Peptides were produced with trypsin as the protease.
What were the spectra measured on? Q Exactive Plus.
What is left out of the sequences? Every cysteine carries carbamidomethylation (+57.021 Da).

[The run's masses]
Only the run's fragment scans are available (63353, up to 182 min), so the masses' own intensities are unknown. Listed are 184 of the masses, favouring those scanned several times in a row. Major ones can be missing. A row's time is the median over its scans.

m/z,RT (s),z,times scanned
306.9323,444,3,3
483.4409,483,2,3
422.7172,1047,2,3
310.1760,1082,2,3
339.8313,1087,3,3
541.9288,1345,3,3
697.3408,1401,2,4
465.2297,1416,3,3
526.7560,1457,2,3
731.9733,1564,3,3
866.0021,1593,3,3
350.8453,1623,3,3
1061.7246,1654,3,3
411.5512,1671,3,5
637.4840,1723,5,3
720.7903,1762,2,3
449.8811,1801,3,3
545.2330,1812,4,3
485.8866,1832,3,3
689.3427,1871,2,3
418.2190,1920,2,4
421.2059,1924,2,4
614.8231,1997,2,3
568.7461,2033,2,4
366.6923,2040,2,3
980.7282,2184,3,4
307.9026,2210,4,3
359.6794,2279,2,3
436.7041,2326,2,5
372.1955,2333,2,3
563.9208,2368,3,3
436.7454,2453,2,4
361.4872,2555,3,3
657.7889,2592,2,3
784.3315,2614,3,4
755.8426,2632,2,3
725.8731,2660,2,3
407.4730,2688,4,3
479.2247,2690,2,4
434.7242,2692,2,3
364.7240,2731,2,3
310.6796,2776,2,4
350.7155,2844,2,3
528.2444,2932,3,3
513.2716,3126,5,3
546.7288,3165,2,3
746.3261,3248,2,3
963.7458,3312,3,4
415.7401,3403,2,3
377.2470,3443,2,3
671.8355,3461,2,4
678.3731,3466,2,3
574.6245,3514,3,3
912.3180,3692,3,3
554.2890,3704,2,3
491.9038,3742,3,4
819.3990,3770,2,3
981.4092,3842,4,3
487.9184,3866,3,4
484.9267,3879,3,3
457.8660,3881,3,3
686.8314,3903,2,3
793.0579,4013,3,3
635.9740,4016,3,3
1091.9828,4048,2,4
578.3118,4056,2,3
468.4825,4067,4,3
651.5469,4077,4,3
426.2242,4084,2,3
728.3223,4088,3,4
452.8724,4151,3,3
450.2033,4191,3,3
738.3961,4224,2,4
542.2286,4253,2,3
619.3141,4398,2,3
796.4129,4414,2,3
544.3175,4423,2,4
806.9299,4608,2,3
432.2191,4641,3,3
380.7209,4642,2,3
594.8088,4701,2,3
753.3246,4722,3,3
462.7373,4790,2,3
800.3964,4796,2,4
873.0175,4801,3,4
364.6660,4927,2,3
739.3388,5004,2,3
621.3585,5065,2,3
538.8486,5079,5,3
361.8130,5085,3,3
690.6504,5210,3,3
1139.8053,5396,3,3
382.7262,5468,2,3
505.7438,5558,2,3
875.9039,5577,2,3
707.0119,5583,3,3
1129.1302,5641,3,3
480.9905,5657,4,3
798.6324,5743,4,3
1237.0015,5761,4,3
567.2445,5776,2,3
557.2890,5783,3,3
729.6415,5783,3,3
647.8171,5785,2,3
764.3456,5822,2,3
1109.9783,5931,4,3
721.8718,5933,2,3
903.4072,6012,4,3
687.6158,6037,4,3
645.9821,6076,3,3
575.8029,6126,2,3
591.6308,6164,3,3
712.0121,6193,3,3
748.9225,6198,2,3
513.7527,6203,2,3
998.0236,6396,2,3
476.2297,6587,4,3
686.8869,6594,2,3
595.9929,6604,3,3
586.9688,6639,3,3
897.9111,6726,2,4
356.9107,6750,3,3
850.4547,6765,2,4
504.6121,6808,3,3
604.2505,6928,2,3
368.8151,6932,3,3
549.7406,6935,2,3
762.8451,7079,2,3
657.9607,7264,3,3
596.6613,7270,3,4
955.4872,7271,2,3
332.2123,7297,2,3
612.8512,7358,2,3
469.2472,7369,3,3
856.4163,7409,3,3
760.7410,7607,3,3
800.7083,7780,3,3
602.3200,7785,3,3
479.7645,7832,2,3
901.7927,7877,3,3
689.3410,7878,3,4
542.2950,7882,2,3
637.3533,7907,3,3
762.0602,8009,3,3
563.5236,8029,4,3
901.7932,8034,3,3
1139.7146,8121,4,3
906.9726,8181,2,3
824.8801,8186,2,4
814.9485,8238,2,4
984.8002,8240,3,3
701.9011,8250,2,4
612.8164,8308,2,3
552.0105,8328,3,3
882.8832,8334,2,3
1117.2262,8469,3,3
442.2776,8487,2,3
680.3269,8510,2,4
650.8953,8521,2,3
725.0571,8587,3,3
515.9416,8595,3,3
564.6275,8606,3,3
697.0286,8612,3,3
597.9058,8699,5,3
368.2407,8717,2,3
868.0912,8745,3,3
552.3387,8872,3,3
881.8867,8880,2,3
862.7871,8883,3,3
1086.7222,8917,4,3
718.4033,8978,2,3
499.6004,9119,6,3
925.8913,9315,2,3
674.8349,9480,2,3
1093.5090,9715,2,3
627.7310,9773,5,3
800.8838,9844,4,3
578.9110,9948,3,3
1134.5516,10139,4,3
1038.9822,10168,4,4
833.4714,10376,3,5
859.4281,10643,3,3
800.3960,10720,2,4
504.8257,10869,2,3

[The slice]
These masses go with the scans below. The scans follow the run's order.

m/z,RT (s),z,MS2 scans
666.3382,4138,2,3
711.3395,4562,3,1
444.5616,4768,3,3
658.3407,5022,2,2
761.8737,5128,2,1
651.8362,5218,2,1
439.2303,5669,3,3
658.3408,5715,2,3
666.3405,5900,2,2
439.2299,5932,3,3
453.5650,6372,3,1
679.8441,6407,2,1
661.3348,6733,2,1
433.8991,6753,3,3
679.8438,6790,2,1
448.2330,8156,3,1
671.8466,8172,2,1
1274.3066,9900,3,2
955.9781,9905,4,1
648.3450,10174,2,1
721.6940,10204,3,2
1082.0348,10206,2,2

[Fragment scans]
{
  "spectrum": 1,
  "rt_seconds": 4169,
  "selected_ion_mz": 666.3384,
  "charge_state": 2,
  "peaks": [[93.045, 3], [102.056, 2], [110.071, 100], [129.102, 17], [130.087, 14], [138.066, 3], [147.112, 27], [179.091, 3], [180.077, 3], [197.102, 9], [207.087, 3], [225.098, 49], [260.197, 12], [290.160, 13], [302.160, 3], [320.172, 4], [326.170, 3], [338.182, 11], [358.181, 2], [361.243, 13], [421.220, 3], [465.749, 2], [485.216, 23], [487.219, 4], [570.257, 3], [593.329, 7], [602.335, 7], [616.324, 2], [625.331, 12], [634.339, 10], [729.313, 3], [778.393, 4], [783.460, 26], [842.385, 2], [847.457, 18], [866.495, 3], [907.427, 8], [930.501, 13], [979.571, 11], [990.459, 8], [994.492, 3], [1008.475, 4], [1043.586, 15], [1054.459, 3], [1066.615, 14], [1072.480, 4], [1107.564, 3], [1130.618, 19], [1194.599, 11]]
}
Peptide call: HSLM(+15.99)PM(+15.99)LETLK
Confidence in the match: 99%
Peak identities: 147.112 is y1 | 260.197 is y2 | 361.243 is y3 | 847.457 is y7 | 994.492 is y8 | 1194.599 is y10 | 225.098 is b2 | 338.182 is b3 | 485.216 is b4 | 842.385 is b7 | 1072.480 is b9 | 129.102 is y1-18 | 130.087 is y1-17 | 783.460 is y7-64 | 207.087 is b2-18 | 320.172 is b3-18 | 421.220 is b4-64 | 778.393 is b7-64 | 907.427 is b8-64 | 1008.475 is b9-64 | 1054.459 is b9-18 | 197.102 is a2 | 634.339 is p-64^2 | 358.181 is internal LM(+15.99)P | 487.219 is internal PM(+15.99)LE | 102.056 is imm. E | 110.071 is imm. H

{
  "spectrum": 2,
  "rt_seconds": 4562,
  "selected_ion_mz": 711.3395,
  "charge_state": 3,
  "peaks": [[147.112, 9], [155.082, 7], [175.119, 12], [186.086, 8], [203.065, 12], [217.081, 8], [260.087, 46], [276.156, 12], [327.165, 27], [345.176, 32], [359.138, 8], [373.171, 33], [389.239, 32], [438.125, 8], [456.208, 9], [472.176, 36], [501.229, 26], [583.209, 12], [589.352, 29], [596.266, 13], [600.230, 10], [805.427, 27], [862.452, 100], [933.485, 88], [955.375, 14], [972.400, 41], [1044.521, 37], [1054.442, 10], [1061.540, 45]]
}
Peptide call: SDGIQGGNNEVQAGSESIIEK
Confidence in the match: 99%
Peak identities: 147.112 is y1 | 276.156 is y2 | 389.239 is y3 | 589.352 is y5 | 805.427 is y7 | 862.452 is y8 | 933.485 is y9 | 1061.540 is y10 | 203.065 is b2 | 260.087 is b3 | 373.171 is b4 | 501.229 is b5 | 972.400 is b10 | 1044.521 is y10-17 | 955.375 is b10-17 | 1054.442 is b11-17 | 345.176 is a4 | 186.086 is internal QG | 217.081 is internal SE

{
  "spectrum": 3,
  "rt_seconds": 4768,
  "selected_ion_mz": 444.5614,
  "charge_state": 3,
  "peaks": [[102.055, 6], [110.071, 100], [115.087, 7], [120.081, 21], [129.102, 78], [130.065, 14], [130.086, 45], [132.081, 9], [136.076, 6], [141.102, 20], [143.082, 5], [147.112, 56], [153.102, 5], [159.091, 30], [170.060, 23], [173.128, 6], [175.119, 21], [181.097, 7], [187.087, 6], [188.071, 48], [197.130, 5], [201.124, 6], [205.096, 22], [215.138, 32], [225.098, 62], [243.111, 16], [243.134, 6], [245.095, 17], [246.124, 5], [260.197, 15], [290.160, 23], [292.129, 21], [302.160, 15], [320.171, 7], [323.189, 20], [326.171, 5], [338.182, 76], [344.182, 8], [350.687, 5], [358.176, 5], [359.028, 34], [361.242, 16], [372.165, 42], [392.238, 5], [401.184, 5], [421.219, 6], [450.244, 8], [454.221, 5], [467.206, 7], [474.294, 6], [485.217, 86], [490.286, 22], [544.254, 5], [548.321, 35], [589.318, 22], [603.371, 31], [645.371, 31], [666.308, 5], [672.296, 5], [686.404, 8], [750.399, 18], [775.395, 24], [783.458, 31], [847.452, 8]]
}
Same neutral mass as scan 1, at another charge, but 10 min later. Shared peaks include that scan's b2, b3, b4, y1, y2, y3 and y7.
Peptide call: HSLM(+15.99)PM(+15.99)LETLK
Confidence in the match: 99%
Peak identities: 147.112 is y1 | 260.197 is y2 | 361.242 is y3 | 490.286 is y4 | 603.371 is y5 | 750.399 is y6 | 847.452 is y7 | 225.098 is b2 | 338.182 is b3 | 485.217 is b4 | 243.111 is b4^2 | 129.102 is y1-18 | 130.086 is y1-17 | 686.404 is y6-64 | 783.458 is y7-64 | 320.171 is b3-18 | 421.219 is b4-64 | 467.206 is b4-18 | 173.128 is internal SL-28 | 197.130 is internal TL-18 | 201.124 is internal SL | 215.138 is internal TL | 243.134 is internal LE | 245.095 is internal M(+15.99)P | 326.171 is internal LET-18 | 344.182 is internal LET | 358.176 is internal LM(+15.99)P | 102.055 is imm. E | 110.071 is imm. H

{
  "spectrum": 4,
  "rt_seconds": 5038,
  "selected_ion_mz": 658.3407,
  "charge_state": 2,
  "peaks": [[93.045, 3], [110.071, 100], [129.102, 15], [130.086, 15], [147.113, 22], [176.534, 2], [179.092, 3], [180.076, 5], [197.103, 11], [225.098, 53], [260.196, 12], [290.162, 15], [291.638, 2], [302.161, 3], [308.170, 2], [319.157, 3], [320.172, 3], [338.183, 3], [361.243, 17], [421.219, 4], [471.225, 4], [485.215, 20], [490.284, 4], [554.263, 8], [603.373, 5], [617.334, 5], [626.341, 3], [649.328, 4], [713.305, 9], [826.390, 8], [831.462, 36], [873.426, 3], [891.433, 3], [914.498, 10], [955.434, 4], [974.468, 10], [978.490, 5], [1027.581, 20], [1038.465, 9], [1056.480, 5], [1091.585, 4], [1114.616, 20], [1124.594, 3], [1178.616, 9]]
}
Compared with scan 1, the neutral mass is about 16.00 Da lighter. Recurring here: that scan's b2, b3, b4, y1, y2 and y3. Shifted by that mass: that scan's b7 to 826.390, b9 to 1056.480, y7 to 831.462, y8 to 978.490, y10 to 1178.616.
Peptide call: HSLM(+15.99)PMLETLK
Confidence in the match: 99%
Peak identities: 147.113 is y1 | 260.196 is y2 | 361.243 is y3 | 490.284 is y4 | 603.373 is y5 | 831.462 is y7 | 978.490 is y8 | 1091.585 is y9 | 1178.616 is y10 | 225.098 is b2 | 338.183 is b3 | 485.215 is b4 | 291.638 is b5^2 | 713.305 is b6 | 826.390 is b7 | 955.434 is b8 | 1056.480 is b9 | 129.102 is y1-18 | 130.086 is y1-17 | 914.498 is y8-64 | 1027.581 is y9-64 | 1114.616 is y10-64 | 320.172 is b3-18 | 421.219 is b4-64 | 891.433 is b8-64 | 1038.465 is b9-18 | 197.103 is a2 | 626.341 is p-64^2 | 649.328 is p-18^2 | 471.225 is internal PMLE | 110.071 is imm. H

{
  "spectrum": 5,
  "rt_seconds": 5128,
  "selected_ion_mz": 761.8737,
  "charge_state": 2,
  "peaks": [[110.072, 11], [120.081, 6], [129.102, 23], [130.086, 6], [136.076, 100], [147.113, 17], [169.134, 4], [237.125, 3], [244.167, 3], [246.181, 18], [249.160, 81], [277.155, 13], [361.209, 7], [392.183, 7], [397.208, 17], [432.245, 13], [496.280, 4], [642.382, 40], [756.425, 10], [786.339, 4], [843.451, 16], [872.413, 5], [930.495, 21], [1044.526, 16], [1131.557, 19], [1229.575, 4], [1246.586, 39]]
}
Peptide call: YLDSNSSNPLADVK
Confidence in the match: 99%
Peak identities: 147.113 is y1 | 246.181 is y2 | 361.209 is y3 | 432.245 is y4 | 642.382 is y6 | 756.425 is y7 | 843.451 is y8 | 930.495 is y9 | 1044.526 is y10 | 1131.557 is y11 | 1246.586 is y12 | 277.155 is b2 | 392.183 is b3 | 129.102 is y1-18 | 130.086 is y1-17 | 1229.575 is y12-17 | 249.160 is a2 | 397.208 is internal PLAD | 496.280 is internal PLADV | 136.076 is imm. Y

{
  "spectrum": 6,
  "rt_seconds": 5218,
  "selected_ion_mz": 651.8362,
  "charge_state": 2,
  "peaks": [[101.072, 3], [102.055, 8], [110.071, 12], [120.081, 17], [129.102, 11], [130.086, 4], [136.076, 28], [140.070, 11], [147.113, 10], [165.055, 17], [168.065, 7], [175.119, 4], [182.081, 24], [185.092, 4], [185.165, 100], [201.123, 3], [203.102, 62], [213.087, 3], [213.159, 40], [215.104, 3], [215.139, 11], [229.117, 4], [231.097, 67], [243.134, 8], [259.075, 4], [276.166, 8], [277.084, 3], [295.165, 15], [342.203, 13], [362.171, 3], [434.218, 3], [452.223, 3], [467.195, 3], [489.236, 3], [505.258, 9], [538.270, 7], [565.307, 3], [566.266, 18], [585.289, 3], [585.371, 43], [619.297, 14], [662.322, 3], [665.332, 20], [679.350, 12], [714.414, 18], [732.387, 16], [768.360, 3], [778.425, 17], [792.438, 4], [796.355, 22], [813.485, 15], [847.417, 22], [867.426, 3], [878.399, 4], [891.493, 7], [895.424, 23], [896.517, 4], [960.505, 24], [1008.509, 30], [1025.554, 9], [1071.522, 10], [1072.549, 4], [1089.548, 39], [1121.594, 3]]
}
Peptide call: TEVNTNHVLIY
Confidence in the match: 98%
Peak identities: 182.081 is y1 | 295.165 is y2 | 231.097 is b2 | 796.355 is b7 | 895.424 is b8 | 1008.509 is b9 | 1121.594 is b10 | 213.087 is b2-18 | 878.399 is b8-17 | 203.102 is a2 | 768.360 is a7 | 867.426 is a8 | 452.223 is internal TNHV | 467.195 is internal NTNH | 102.055 is imm. E | 110.071 is imm. H | 136.076 is imm. Y

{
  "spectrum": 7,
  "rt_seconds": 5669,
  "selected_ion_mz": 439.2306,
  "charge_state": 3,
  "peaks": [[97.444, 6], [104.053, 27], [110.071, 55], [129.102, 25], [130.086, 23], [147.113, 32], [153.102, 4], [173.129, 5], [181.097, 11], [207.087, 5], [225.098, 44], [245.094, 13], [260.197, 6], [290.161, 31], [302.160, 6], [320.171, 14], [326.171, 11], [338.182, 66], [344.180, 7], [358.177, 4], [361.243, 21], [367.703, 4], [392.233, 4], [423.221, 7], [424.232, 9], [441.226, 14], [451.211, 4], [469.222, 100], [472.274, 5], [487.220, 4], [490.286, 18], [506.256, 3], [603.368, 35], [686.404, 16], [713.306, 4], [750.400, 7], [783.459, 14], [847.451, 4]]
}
The same neutral mass as scan 4, in a different charge state, but 11 min later. A modification may sit on another residue here, which would move the fragments between the two sites. Shared peaks include scan 4's b2, b3, b6, y1, y2, y3, y4 and y5.
Peptide call: HSLMPM(+15.99)LETLK
Confidence in the match: 99%
Peak identities: 147.113 is y1 | 260.197 is y2 | 361.243 is y3 | 490.286 is y4 | 603.368 is y5 | 750.400 is y6 | 847.451 is y7 | 424.232 is y7^2 | 225.098 is b2 | 338.182 is b3 | 469.222 is b4 | 713.306 is b6 | 129.102 is y1-18 | 130.086 is y1-17 | 472.274 is y4-18 | 686.404 is y6-64 | 783.459 is y7-64 | 392.233 is y7-64^2 | 207.087 is b2-18 | 320.171 is b3-18 | 451.211 is b4-18 | 441.226 is a4 | 245.094 is internal PM(+15.99) | 326.171 is internal LET-18 | 344.180 is internal LET | 358.177 is internal PM(+15.99)L | 487.220 is internal PM(+15.99)LE | 104.053 is imm. M | 110.071 is imm. H

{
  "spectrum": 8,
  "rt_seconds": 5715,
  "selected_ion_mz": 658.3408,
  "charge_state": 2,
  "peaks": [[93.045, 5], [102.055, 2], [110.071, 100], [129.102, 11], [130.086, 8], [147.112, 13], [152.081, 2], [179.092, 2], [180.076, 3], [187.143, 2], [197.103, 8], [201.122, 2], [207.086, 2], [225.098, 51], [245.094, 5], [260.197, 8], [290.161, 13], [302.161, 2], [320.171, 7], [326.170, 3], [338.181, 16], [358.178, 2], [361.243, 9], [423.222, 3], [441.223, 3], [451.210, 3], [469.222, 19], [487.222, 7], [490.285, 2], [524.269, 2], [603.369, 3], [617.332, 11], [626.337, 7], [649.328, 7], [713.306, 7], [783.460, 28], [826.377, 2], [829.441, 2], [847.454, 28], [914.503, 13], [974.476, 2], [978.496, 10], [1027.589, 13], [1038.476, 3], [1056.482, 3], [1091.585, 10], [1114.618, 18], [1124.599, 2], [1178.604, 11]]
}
Same precursor as scan 4, but 11 min later. A modification may sit on another residue here, which would move the fragments between the two sites. The peaks in common include that scan's y1, y2, y3, y4, y5, y8, y9 and y10.
Peptide call: HSLMPM(+15.99)LETLK
Confidence in the match: 99%
Peak identities: 147.112 is y1 | 260.197 is y2 | 361.243 is y3 | 490.285 is y4 | 603.369 is y5 | 847.454 is y7 | 978.496 is y8 | 1091.585 is y9 | 1178.604 is y10 | 225.098 is b2 | 338.181 is b3 | 469.222 is b4 | 713.306 is b6 | 1056.482 is b9 | 129.102 is y1-18 | 130.086 is y1-17 | 783.460 is y7-64 | 829.441 is y7-18 | 914.503 is y8-64 | 1027.589 is y9-64 | 1114.618 is y10-64 | 207.086 is b2-18 | 320.171 is b3-18 | 451.210 is b4-18 | 1038.476 is b9-18 | 197.103 is a2 | 441.223 is a4 | 626.337 is p-64^2 | 649.328 is p-18^2 | 201.122 is internal SL | 245.094 is internal PM(+15.99) | 358.178 is internal PM(+15.99)L | 487.222 is internal PM(+15.99)LE | 102.055 is imm. E | 110.071 is imm. H

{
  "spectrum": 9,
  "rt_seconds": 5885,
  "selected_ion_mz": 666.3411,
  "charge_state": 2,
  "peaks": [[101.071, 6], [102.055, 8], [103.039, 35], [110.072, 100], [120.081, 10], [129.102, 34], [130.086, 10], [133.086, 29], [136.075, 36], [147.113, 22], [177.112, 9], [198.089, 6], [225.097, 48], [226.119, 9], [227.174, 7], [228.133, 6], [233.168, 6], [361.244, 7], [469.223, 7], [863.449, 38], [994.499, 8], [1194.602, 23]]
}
Same neutral mass as scan 3, in a different charge state, but 19 min later. A modification may sit on another residue here, which would move the fragments between the two sites. Shared peaks include that scan's b2, y1 and y3.
Peptide call: HSLMP(+15.99)M(+15.99)LETLK
Confidence in the match: 65%
Not ruled out: HSLM(+15.99)PM(+15.99)LETLK (5%)
Peak identities, assuming the first: 147.113 is y1 | 361.244 is y3 | 863.449 is y7 | 994.499 is y8 | 1194.602 is y10 | 225.097 is b2 | 469.223 is b4 | 129.102 is y1-18 | 130.086 is y1-17 | 102.055 is imm. E | 110.072 is imm. H

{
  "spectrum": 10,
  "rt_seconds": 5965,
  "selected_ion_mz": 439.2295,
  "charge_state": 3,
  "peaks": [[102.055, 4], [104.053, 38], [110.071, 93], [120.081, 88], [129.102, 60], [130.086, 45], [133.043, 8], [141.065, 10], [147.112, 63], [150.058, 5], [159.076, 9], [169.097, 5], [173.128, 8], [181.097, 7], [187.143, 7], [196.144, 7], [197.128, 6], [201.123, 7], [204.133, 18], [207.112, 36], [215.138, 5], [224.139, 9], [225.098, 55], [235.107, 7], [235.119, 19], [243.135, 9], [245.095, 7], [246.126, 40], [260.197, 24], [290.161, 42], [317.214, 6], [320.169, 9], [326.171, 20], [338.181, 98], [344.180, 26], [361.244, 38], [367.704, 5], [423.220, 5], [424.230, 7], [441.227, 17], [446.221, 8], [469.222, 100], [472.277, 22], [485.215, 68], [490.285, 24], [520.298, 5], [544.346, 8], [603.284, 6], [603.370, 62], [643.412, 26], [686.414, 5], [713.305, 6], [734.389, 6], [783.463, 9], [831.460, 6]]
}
Same neutral mass as scan 4, at another charge, but 15 min later. Recurring here: that scan's b4, b6, y1, y2, y3, y4, y5 and y7.
Peptide call: HSLM(+15.99)PMLETLK
Confidence in the match: 55%
Not ruled out: HSLMPM(+15.99)LETLK (40%)
Peak identities, assuming the first: 147.112 is y1 | 260.197 is y2 | 361.244 is y3 | 490.285 is y4 | 603.370 is y5 | 367.704 is y6^2 | 831.460 is y7 | 225.098 is b2 | 338.181 is b3 | 485.215 is b4 | 713.305 is b6 | 129.102 is y1-18 | 130.086 is y1-17 | 472.277 is y4-18 | 320.169 is b3-18 | 173.128 is internal SL-28 | 187.143 is internal TL-28 | 197.128 is internal TL-18 | 201.123 is internal SL | 215.138 is internal TL | 243.135 is internal LE | 245.095 is internal M(+15.99)P | 326.171 is internal LET-18 | 344.180 is internal LET | 102.055 is imm. E | 104.053 is imm. M | 110.071 is imm. H

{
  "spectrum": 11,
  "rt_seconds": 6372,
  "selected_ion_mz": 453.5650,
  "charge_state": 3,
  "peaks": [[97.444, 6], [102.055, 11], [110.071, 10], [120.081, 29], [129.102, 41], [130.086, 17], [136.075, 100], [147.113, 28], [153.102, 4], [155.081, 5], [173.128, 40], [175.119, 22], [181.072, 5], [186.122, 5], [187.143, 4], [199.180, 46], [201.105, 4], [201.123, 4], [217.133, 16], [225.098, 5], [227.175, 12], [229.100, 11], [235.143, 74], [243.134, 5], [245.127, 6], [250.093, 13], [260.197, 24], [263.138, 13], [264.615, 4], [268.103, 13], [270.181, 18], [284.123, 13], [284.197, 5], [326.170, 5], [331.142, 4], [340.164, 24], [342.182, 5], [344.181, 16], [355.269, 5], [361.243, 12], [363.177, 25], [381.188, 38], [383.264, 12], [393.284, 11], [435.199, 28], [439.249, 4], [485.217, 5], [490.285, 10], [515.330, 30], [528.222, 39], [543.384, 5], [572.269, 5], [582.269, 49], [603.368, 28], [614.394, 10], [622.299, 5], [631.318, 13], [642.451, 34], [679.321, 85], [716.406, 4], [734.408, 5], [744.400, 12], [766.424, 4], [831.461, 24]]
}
Compared with scan 3, the neutral mass is about 27.01 Da heavier. Recurring here: that scan's y1, y2, y3, y4 and y5.
Peptide call: (+43.01)-HSLM(+15.99)PMLETLK
Confidence in the match: 90%
Peak identities: 147.113 is y1 | 260.197 is y2 | 361.243 is y3 | 490.285 is y4 | 603.368 is y5 | 734.408 is y6 | 831.461 is y7 | 181.072 is b1 | 268.103 is b2 | 381.188 is b3 | 528.222 is b4 | 264.615 is b4^2 | 435.199 is b7^2 | 129.102 is y1-18 | 130.086 is y1-17 | 250.093 is b2-18 | 363.177 is b3-18 | 326.170 is internal LET-18 | 342.182 is internal PML | 344.181 is internal LET | 572.269 is internal PMLET | 102.055 is imm. E | 110.071 is imm. H

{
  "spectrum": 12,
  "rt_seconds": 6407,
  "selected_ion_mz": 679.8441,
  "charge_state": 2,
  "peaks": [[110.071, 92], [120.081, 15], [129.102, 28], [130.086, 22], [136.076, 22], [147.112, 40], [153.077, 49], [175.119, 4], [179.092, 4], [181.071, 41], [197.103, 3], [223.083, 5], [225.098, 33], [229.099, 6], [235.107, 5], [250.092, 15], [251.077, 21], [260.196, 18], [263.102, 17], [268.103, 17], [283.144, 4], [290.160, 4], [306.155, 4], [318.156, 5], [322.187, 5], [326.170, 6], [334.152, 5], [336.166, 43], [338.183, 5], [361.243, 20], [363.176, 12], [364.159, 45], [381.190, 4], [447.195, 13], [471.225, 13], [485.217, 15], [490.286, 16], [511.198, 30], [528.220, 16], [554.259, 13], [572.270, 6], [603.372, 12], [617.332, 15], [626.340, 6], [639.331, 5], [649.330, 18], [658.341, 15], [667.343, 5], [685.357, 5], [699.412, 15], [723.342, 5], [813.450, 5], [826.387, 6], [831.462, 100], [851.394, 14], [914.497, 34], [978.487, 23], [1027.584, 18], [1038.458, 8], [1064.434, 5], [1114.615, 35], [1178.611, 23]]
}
Same neutral mass as scan 11, in a different charge state. Shared peaks include scan 11's b3, b4, y1, y2, y3, y4, y5 and y7.
Peptide call: (+43.01)-HSLM(+15.99)PMLETLK
Confidence in the match: 90%
Peak identities: 147.112 is y1 | 260.196 is y2 | 361.243 is y3 | 490.286 is y4 | 603.372 is y5 | 831.462 is y7 | 1178.611 is y10 | 181.071 is b1 | 268.103 is b2 | 381.190 is b3 | 528.220 is b4 | 129.102 is y1-18 | 130.086 is y1-17 | 813.450 is y7-18 | 914.497 is y8-64 | 1027.584 is y9-64 | 1114.615 is y10-64 | 250.092 is b2-18 | 363.176 is b3-18 | 851.394 is b7-18 | 153.077 is a1 | 229.099 is internal PM | 471.225 is internal PMLE | 572.270 is internal PMLET | 685.357 is internal PMLETL | 110.071 is imm. H

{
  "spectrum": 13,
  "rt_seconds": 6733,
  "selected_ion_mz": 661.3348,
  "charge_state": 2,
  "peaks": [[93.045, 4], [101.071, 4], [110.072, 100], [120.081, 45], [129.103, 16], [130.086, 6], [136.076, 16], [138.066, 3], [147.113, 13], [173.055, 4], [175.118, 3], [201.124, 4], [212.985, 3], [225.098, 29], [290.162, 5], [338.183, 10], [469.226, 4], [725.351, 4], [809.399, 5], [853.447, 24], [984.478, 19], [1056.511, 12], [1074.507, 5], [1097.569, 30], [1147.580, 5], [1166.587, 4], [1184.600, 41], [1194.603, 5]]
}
Against scan 7, this peptide measures about 5.99 Da heavier. Shared peaks include that scan's b2, b3, b4 and y1. Shifted by that mass: scan 7's y7 to 853.447.
Peptide call: HSLMPMLETLK + a sodium ion in place of a proton (+21.982 Da) (site open)
Confidence in the match: 90%
Peak identities: 147.113 is y1 | 853.447 is y7 | 984.478 is y8 | 1097.569 is y9 | 1184.600 is y10 | 225.098 is b2 | 338.183 is b3 | 469.226 is b4 | 129.103 is y1-18 | 130.086 is y1-17 | 1166.587 is y10-18 | 201.124 is internal SL | 110.072 is imm. H

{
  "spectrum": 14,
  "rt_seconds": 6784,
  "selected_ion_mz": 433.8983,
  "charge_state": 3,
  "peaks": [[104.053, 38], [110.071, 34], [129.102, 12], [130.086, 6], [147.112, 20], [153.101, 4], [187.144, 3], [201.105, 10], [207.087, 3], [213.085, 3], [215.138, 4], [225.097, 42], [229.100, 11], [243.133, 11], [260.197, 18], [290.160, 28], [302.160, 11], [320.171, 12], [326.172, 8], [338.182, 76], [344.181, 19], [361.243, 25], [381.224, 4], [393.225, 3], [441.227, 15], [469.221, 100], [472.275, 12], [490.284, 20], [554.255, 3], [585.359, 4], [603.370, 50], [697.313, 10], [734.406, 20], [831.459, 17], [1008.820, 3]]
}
Against scan 4, the neutral mass is about 15.99 Da lighter. Recurring here: that scan's b2, b3, y1, y2, y3, y4, y5 and y7. Shifted by that mass: that scan's b4 to 469.221, b6 to 697.313.
Peptide call: HSLMPMLETLK
Confidence in the match: 99%
Peak identities: 147.112 is y1 | 260.197 is y2 | 361.243 is y3 | 490.284 is y4 | 603.370 is y5 | 734.406 is y6 | 831.459 is y7 | 225.097 is b2 | 338.182 is b3 | 469.221 is b4 | 697.313 is b6 | 129.102 is y1-18 | 130.086 is y1-17 | 472.275 is y4-18 | 585.359 is y5-18 | 207.087 is b2-18 | 320.171 is b3-18 | 441.227 is a4 | 187.144 is internal TL-28 | 201.105 is internal MP-28 | 215.138 is internal TL | 229.100 is internal MP | 243.133 is internal LE | 326.172 is internal LET-18 | 344.181 is internal LET | 104.053 is imm. M | 110.071 is imm. H

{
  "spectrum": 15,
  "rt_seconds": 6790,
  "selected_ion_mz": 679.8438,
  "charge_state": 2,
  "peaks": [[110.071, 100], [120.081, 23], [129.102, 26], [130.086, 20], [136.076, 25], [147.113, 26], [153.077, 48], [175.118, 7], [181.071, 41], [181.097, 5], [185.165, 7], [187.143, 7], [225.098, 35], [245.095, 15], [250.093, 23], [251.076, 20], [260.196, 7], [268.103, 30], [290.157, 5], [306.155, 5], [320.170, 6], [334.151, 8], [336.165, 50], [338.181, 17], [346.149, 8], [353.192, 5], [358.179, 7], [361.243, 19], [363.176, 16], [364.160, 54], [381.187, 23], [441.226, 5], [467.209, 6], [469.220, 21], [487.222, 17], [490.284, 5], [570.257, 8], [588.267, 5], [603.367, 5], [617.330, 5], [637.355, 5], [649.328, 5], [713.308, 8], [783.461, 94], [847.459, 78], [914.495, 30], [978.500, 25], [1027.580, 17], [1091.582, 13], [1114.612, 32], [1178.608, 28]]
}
The same neutral mass as scan 11, at another charge, but 7 min later. A modification may sit on another residue here, which would move the fragments between the two sites. Shared peaks include scan 11's b1, b2, b3, y1, y2, y3, y4 and y5.
Peptide call: (+43.01)-HSLMPM(+15.99)LETLK
Confidence in the match: 85%
Peak identities: 147.113 is y1 | 260.196 is y2 | 361.243 is y3 | 490.284 is y4 | 603.367 is y5 | 847.459 is y7 | 978.500 is y8 | 1091.582 is y9 | 1178.608 is y10 | 181.071 is b1 | 268.103 is b2 | 381.187 is b3 | 129.102 is y1-18 | 130.086 is y1-17 | 783.461 is y7-64 | 914.495 is y8-64 | 1027.580 is y9-64 | 1114.612 is y10-64 | 250.093 is b2-18 | 363.176 is b3-18 | 153.077 is a1 | 353.192 is a3 | 245.095 is internal PM(+15.99) | 358.179 is internal PM(+15.99)L | 487.222 is internal PM(+15.99)LE | 588.267 is internal PM(+15.99)LET | 110.071 is imm. H

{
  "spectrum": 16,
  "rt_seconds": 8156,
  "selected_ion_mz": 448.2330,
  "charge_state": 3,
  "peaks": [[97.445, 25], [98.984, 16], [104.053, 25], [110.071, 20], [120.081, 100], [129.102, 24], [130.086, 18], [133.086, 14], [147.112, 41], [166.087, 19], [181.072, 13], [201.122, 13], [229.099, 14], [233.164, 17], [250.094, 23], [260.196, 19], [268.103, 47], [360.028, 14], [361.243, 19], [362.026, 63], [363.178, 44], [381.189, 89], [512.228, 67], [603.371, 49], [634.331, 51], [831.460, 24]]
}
Against scan 15, this peptide measures about 16.00 Da lighter. The peaks in common include scan 15's b1, b2, b3, y1, y2, y3 and y5. Shifted by that mass: scan 15's y7 to 831.460.
Peptide call: (+43.01)-HSLMPMLETLK
Confidence in the match: 90%
Peak identities: 147.112 is y1 | 260.196 is y2 | 361.243 is y3 | 603.371 is y5 | 831.460 is y7 | 181.072 is b1 | 268.103 is b2 | 381.189 is b3 | 512.228 is b4 | 129.102 is y1-18 | 130.086 is y1-17 | 250.094 is b2-18 | 363.178 is b3-18 | 201.122 is internal SL | 229.099 is internal MP | 104.053 is imm. M | 110.071 is imm. H

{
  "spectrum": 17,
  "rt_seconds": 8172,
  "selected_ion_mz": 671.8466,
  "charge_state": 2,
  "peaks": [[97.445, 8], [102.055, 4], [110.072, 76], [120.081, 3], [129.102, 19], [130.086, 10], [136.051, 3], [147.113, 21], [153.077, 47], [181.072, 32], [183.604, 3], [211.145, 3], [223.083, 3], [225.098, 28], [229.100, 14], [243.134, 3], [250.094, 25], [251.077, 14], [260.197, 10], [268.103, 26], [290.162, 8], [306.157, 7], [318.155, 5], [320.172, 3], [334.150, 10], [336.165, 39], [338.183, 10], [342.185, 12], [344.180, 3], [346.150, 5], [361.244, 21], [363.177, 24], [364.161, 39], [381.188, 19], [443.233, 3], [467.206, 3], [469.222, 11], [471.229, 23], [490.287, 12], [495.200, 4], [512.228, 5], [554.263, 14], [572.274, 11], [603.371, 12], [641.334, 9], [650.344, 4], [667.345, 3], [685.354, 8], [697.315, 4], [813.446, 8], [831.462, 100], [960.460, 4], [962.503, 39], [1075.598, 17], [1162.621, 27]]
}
The same neutral mass as scan 16, in a different charge state and at about the same time. The peaks in common include scan 16's b2, b3, b4, y1, y2, y3, y5 and y7.
Peptide call: (+43.01)-HSLMPMLETLK
Confidence in the match: 90%
Peak identities: 147.113 is y1 | 260.197 is y2 | 361.244 is y3 | 490.287 is y4 | 603.371 is y5 | 831.462 is y7 | 962.503 is y8 | 1075.598 is y9 | 1162.621 is y10 | 181.072 is b1 | 268.103 is b2 | 381.188 is b3 | 512.228 is b4 | 129.102 is y1-18 | 130.086 is y1-17 | 813.446 is y7-18 | 250.094 is b2-18 | 363.177 is b3-18 | 153.077 is a1 | 229.100 is internal MP | 243.134 is internal LE | 342.185 is internal LMP | 344.180 is internal LET | 471.229 is internal PMLE | 572.274 is internal PMLET | 685.354 is internal PMLETL | 102.055 is imm. E | 110.072 is imm. H

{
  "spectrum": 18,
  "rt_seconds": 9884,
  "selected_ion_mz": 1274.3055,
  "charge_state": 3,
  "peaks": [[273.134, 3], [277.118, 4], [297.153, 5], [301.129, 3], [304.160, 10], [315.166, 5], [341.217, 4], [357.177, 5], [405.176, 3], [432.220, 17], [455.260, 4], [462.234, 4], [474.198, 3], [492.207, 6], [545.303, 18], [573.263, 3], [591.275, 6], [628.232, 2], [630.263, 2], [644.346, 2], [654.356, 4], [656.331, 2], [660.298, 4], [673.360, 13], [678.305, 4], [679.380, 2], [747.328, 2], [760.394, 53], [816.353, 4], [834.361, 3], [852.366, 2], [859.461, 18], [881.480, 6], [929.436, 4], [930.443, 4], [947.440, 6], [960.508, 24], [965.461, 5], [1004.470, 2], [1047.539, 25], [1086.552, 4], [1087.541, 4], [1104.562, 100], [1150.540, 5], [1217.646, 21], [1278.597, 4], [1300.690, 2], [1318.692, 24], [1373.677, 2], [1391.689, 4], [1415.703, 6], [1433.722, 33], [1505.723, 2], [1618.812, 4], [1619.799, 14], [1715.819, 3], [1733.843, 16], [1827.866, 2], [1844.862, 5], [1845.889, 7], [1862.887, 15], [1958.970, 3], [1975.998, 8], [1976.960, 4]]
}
Peptide call: VSQFESSSLGQQLNLNLLENWDTLGSTVSQLQER
Confidence in the match: 99%
Peak identities: 304.160 is y2 | 432.220 is y3 | 545.303 is y4 | 673.360 is y5 | 760.394 is y6 | 859.461 is y7 | 960.508 is y8 | 1047.539 is y9 | 1104.562 is y10 | 1217.646 is y11 | 1318.692 is y12 | 1433.722 is y13 | 1619.799 is y14 | 1733.843 is y15 | 1862.887 is y16 | 315.166 is b3 | 462.234 is b4 | 591.275 is b5 | 678.305 is b6 | 852.366 is b8 | 965.461 is b9 | 1150.540 is b11 | 1278.597 is b12 | 1391.689 is b13 | 1505.723 is b14 | 1618.812 is b15 | 656.331 is y5-17 | 1086.552 is y10-18 | 1087.541 is y10-17 | 1300.690 is y12-18 | 1415.703 is y13-18 | 1844.862 is y16-18 | 297.153 is b3-18 | 573.263 is b5-18 | 660.298 is b6-18 | 747.328 is b7-18 | 834.361 is b8-18 | 947.440 is b9-18 | 1004.470 is b10-18 | 1373.677 is b13-18 | 1715.819 is b16-17 | 273.134 is internal NW-28 | 277.118 is internal FE | 301.129 is internal NW | 341.217 is internal LNL | 357.177 is internal LEN | 405.176 is internal QFE | 455.260 is internal LNLN | 492.207 is internal SQFE

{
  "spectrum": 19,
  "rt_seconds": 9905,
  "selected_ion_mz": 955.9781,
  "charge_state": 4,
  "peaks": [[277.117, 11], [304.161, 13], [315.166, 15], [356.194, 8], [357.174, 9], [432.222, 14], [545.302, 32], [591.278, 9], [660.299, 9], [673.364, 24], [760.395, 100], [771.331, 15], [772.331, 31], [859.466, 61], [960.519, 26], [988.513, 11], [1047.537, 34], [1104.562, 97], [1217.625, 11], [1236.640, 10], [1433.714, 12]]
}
Same neutral mass as scan 18, at another charge and at about the same time. The peaks in common include that scan's y4, y5, y6, y7, y8, y9, y10 and y13.
Peptide call: VSQFESSSLGQQLNLNLLENWDTLGSTVSQLQER
Confidence in the match: 90%
Peak identities: 304.161 is y2 | 432.222 is y3 | 545.302 is y4 | 673.364 is y5 | 760.395 is y6 | 859.466 is y7 | 960.519 is y8 | 1047.537 is y9 | 1104.562 is y10 | 1433.714 is y13 | 315.166 is b3 | 591.278 is b5 | 660.299 is b6-18 | 277.117 is internal FE | 356.194 is internal QLN | 357.174 is internal LEN

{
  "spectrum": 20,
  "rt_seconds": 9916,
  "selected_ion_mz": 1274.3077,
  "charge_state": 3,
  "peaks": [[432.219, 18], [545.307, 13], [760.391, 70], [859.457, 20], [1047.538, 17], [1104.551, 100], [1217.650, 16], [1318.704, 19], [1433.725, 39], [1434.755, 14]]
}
Same precursor as scan 18. The peaks in common include scan 18's y4, y6, y7, y9, y10, y11, y12 and y13.
Peptide call: VSQFESSSLGQQLNLNLLENWDTLGSTVSQLQER
Confidence in the match: 90%
Peak identities: 432.219 is y3 | 545.307 is y4 | 760.391 is y6 | 859.457 is y7 | 1047.538 is y9 | 1104.551 is y10 | 1217.650 is y11 | 1318.704 is y12 | 1433.725 is y13

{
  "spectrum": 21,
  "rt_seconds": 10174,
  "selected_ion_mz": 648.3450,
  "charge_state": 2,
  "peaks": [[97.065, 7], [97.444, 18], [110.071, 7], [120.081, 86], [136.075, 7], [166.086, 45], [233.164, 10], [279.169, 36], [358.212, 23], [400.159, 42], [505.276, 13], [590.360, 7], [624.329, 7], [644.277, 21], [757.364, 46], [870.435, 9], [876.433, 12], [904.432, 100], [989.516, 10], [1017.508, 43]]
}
Peptide call: FDHPFLFIIF
Confidence in the match: 99%
Peak identities: 166.086 is y1 | 279.169 is y2 | 400.159 is b3 | 644.277 is b5 | 757.364 is b6 | 904.432 is b7 | 1017.508 is b8 | 876.433 is a7 | 989.516 is a8 | 358.212 is internal PFL | 505.276 is internal PFLF | 110.071 is imm. H | 120.081 is imm. F

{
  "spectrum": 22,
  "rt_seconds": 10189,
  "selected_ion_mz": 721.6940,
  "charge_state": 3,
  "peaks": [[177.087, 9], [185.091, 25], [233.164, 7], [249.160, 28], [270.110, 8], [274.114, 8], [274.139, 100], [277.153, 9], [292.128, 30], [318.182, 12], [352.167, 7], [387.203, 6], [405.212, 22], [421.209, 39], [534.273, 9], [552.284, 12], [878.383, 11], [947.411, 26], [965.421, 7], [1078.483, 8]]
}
Peptide call: IYQGTEADSIFSGFLIFPSA
Confidence in the match: 90%
Peak identities: 177.087 is y2 | 274.139 is y3 | 421.209 is y4 | 277.153 is b2 | 405.212 is b3 | 878.383 is b8 | 965.421 is b9 | 387.203 is b3-18 | 947.411 is b9-18 | 249.160 is a2 | 185.091 is internal PS | 292.128 is internal YQ | 318.182 is internal GFL

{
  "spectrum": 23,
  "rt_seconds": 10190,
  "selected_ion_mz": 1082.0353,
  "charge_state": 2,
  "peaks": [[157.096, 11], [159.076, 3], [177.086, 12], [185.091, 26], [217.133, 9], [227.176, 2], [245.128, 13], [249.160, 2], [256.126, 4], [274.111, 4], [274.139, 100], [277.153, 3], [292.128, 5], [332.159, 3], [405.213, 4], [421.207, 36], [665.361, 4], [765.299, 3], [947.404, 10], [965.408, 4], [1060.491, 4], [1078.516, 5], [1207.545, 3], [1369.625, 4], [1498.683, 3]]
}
The same neutral mass as scan 22, in a different charge state and at about the same time. Shared peaks include scan 22's b2, b3, b9, y2, y3 and y4.
Peptide call: IYQGTEADSIFSGFLIFPSA
Confidence in the match: 90%
Peak identities: 177.086 is y2 | 274.139 is y3 | 421.207 is y4 | 277.153 is b2 | 405.213 is b3 | 965.408 is b9 | 1078.516 is b10 | 1369.625 is b13 | 159.076 is y2-18 | 256.126 is y3-18 | 947.404 is b9-18 | 1060.491 is b10-18 | 1207.545 is b11-18 | 1498.683 is b14-18 | 249.160 is a2 | 157.096 is internal PS-28 | 185.091 is internal PS | 217.133 is internal FP-28 | 227.176 is internal LI | 245.128 is internal FP | 292.128 is internal YQ | 332.159 is internal FPS

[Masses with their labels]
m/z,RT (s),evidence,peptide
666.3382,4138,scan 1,HSLM(+15.99)PM(+15.99)LETLK
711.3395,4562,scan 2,SDGIQGGNNEVQAGSESIIEK
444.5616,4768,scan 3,HSLM(+15.99)PM(+15.99)LETLK
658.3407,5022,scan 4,HSLM(+15.99)PMLETLK
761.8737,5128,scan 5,YLDSNSSNPLADVK
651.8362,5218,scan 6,TEVNTNHVLIY
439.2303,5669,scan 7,HSLMPM(+15.99)LETLK
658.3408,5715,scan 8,HSLMPM(+15.99)LETLK
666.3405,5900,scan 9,HSLMP(+15.99)M(+15.99)LETLK (uncertain)
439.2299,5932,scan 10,HSLM(+15.99)PMLETLK (site uncertain)
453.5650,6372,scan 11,(+43.01)-HSLM(+15.99)PMLETLK
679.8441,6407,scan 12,(+43.01)-HSLM(+15.99)PMLETLK
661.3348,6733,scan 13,"HSLMPMLETLK and a sodium ion in place of a proton (+21.982 Da), position not fixed by the fragments"
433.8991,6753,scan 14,HSLMPMLETLK
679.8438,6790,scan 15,(+43.01)-HSLMPM(+15.99)LETLK
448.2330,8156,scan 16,(+43.01)-HSLMPMLETLK
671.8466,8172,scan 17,(+43.01)-HSLMPMLETLK
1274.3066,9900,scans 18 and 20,VSQFESSSLGQQLNLNLLENWDTLGSTVSQLQER
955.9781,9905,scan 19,VSQFESSSLGQQLNLNLLENWDTLGSTVSQLQER
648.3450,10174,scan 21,FDHPFLFIIF
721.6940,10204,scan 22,IYQGTEADSIFSGFLIFPSA
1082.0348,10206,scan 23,IYQGTEADSIFSGFLIFPSA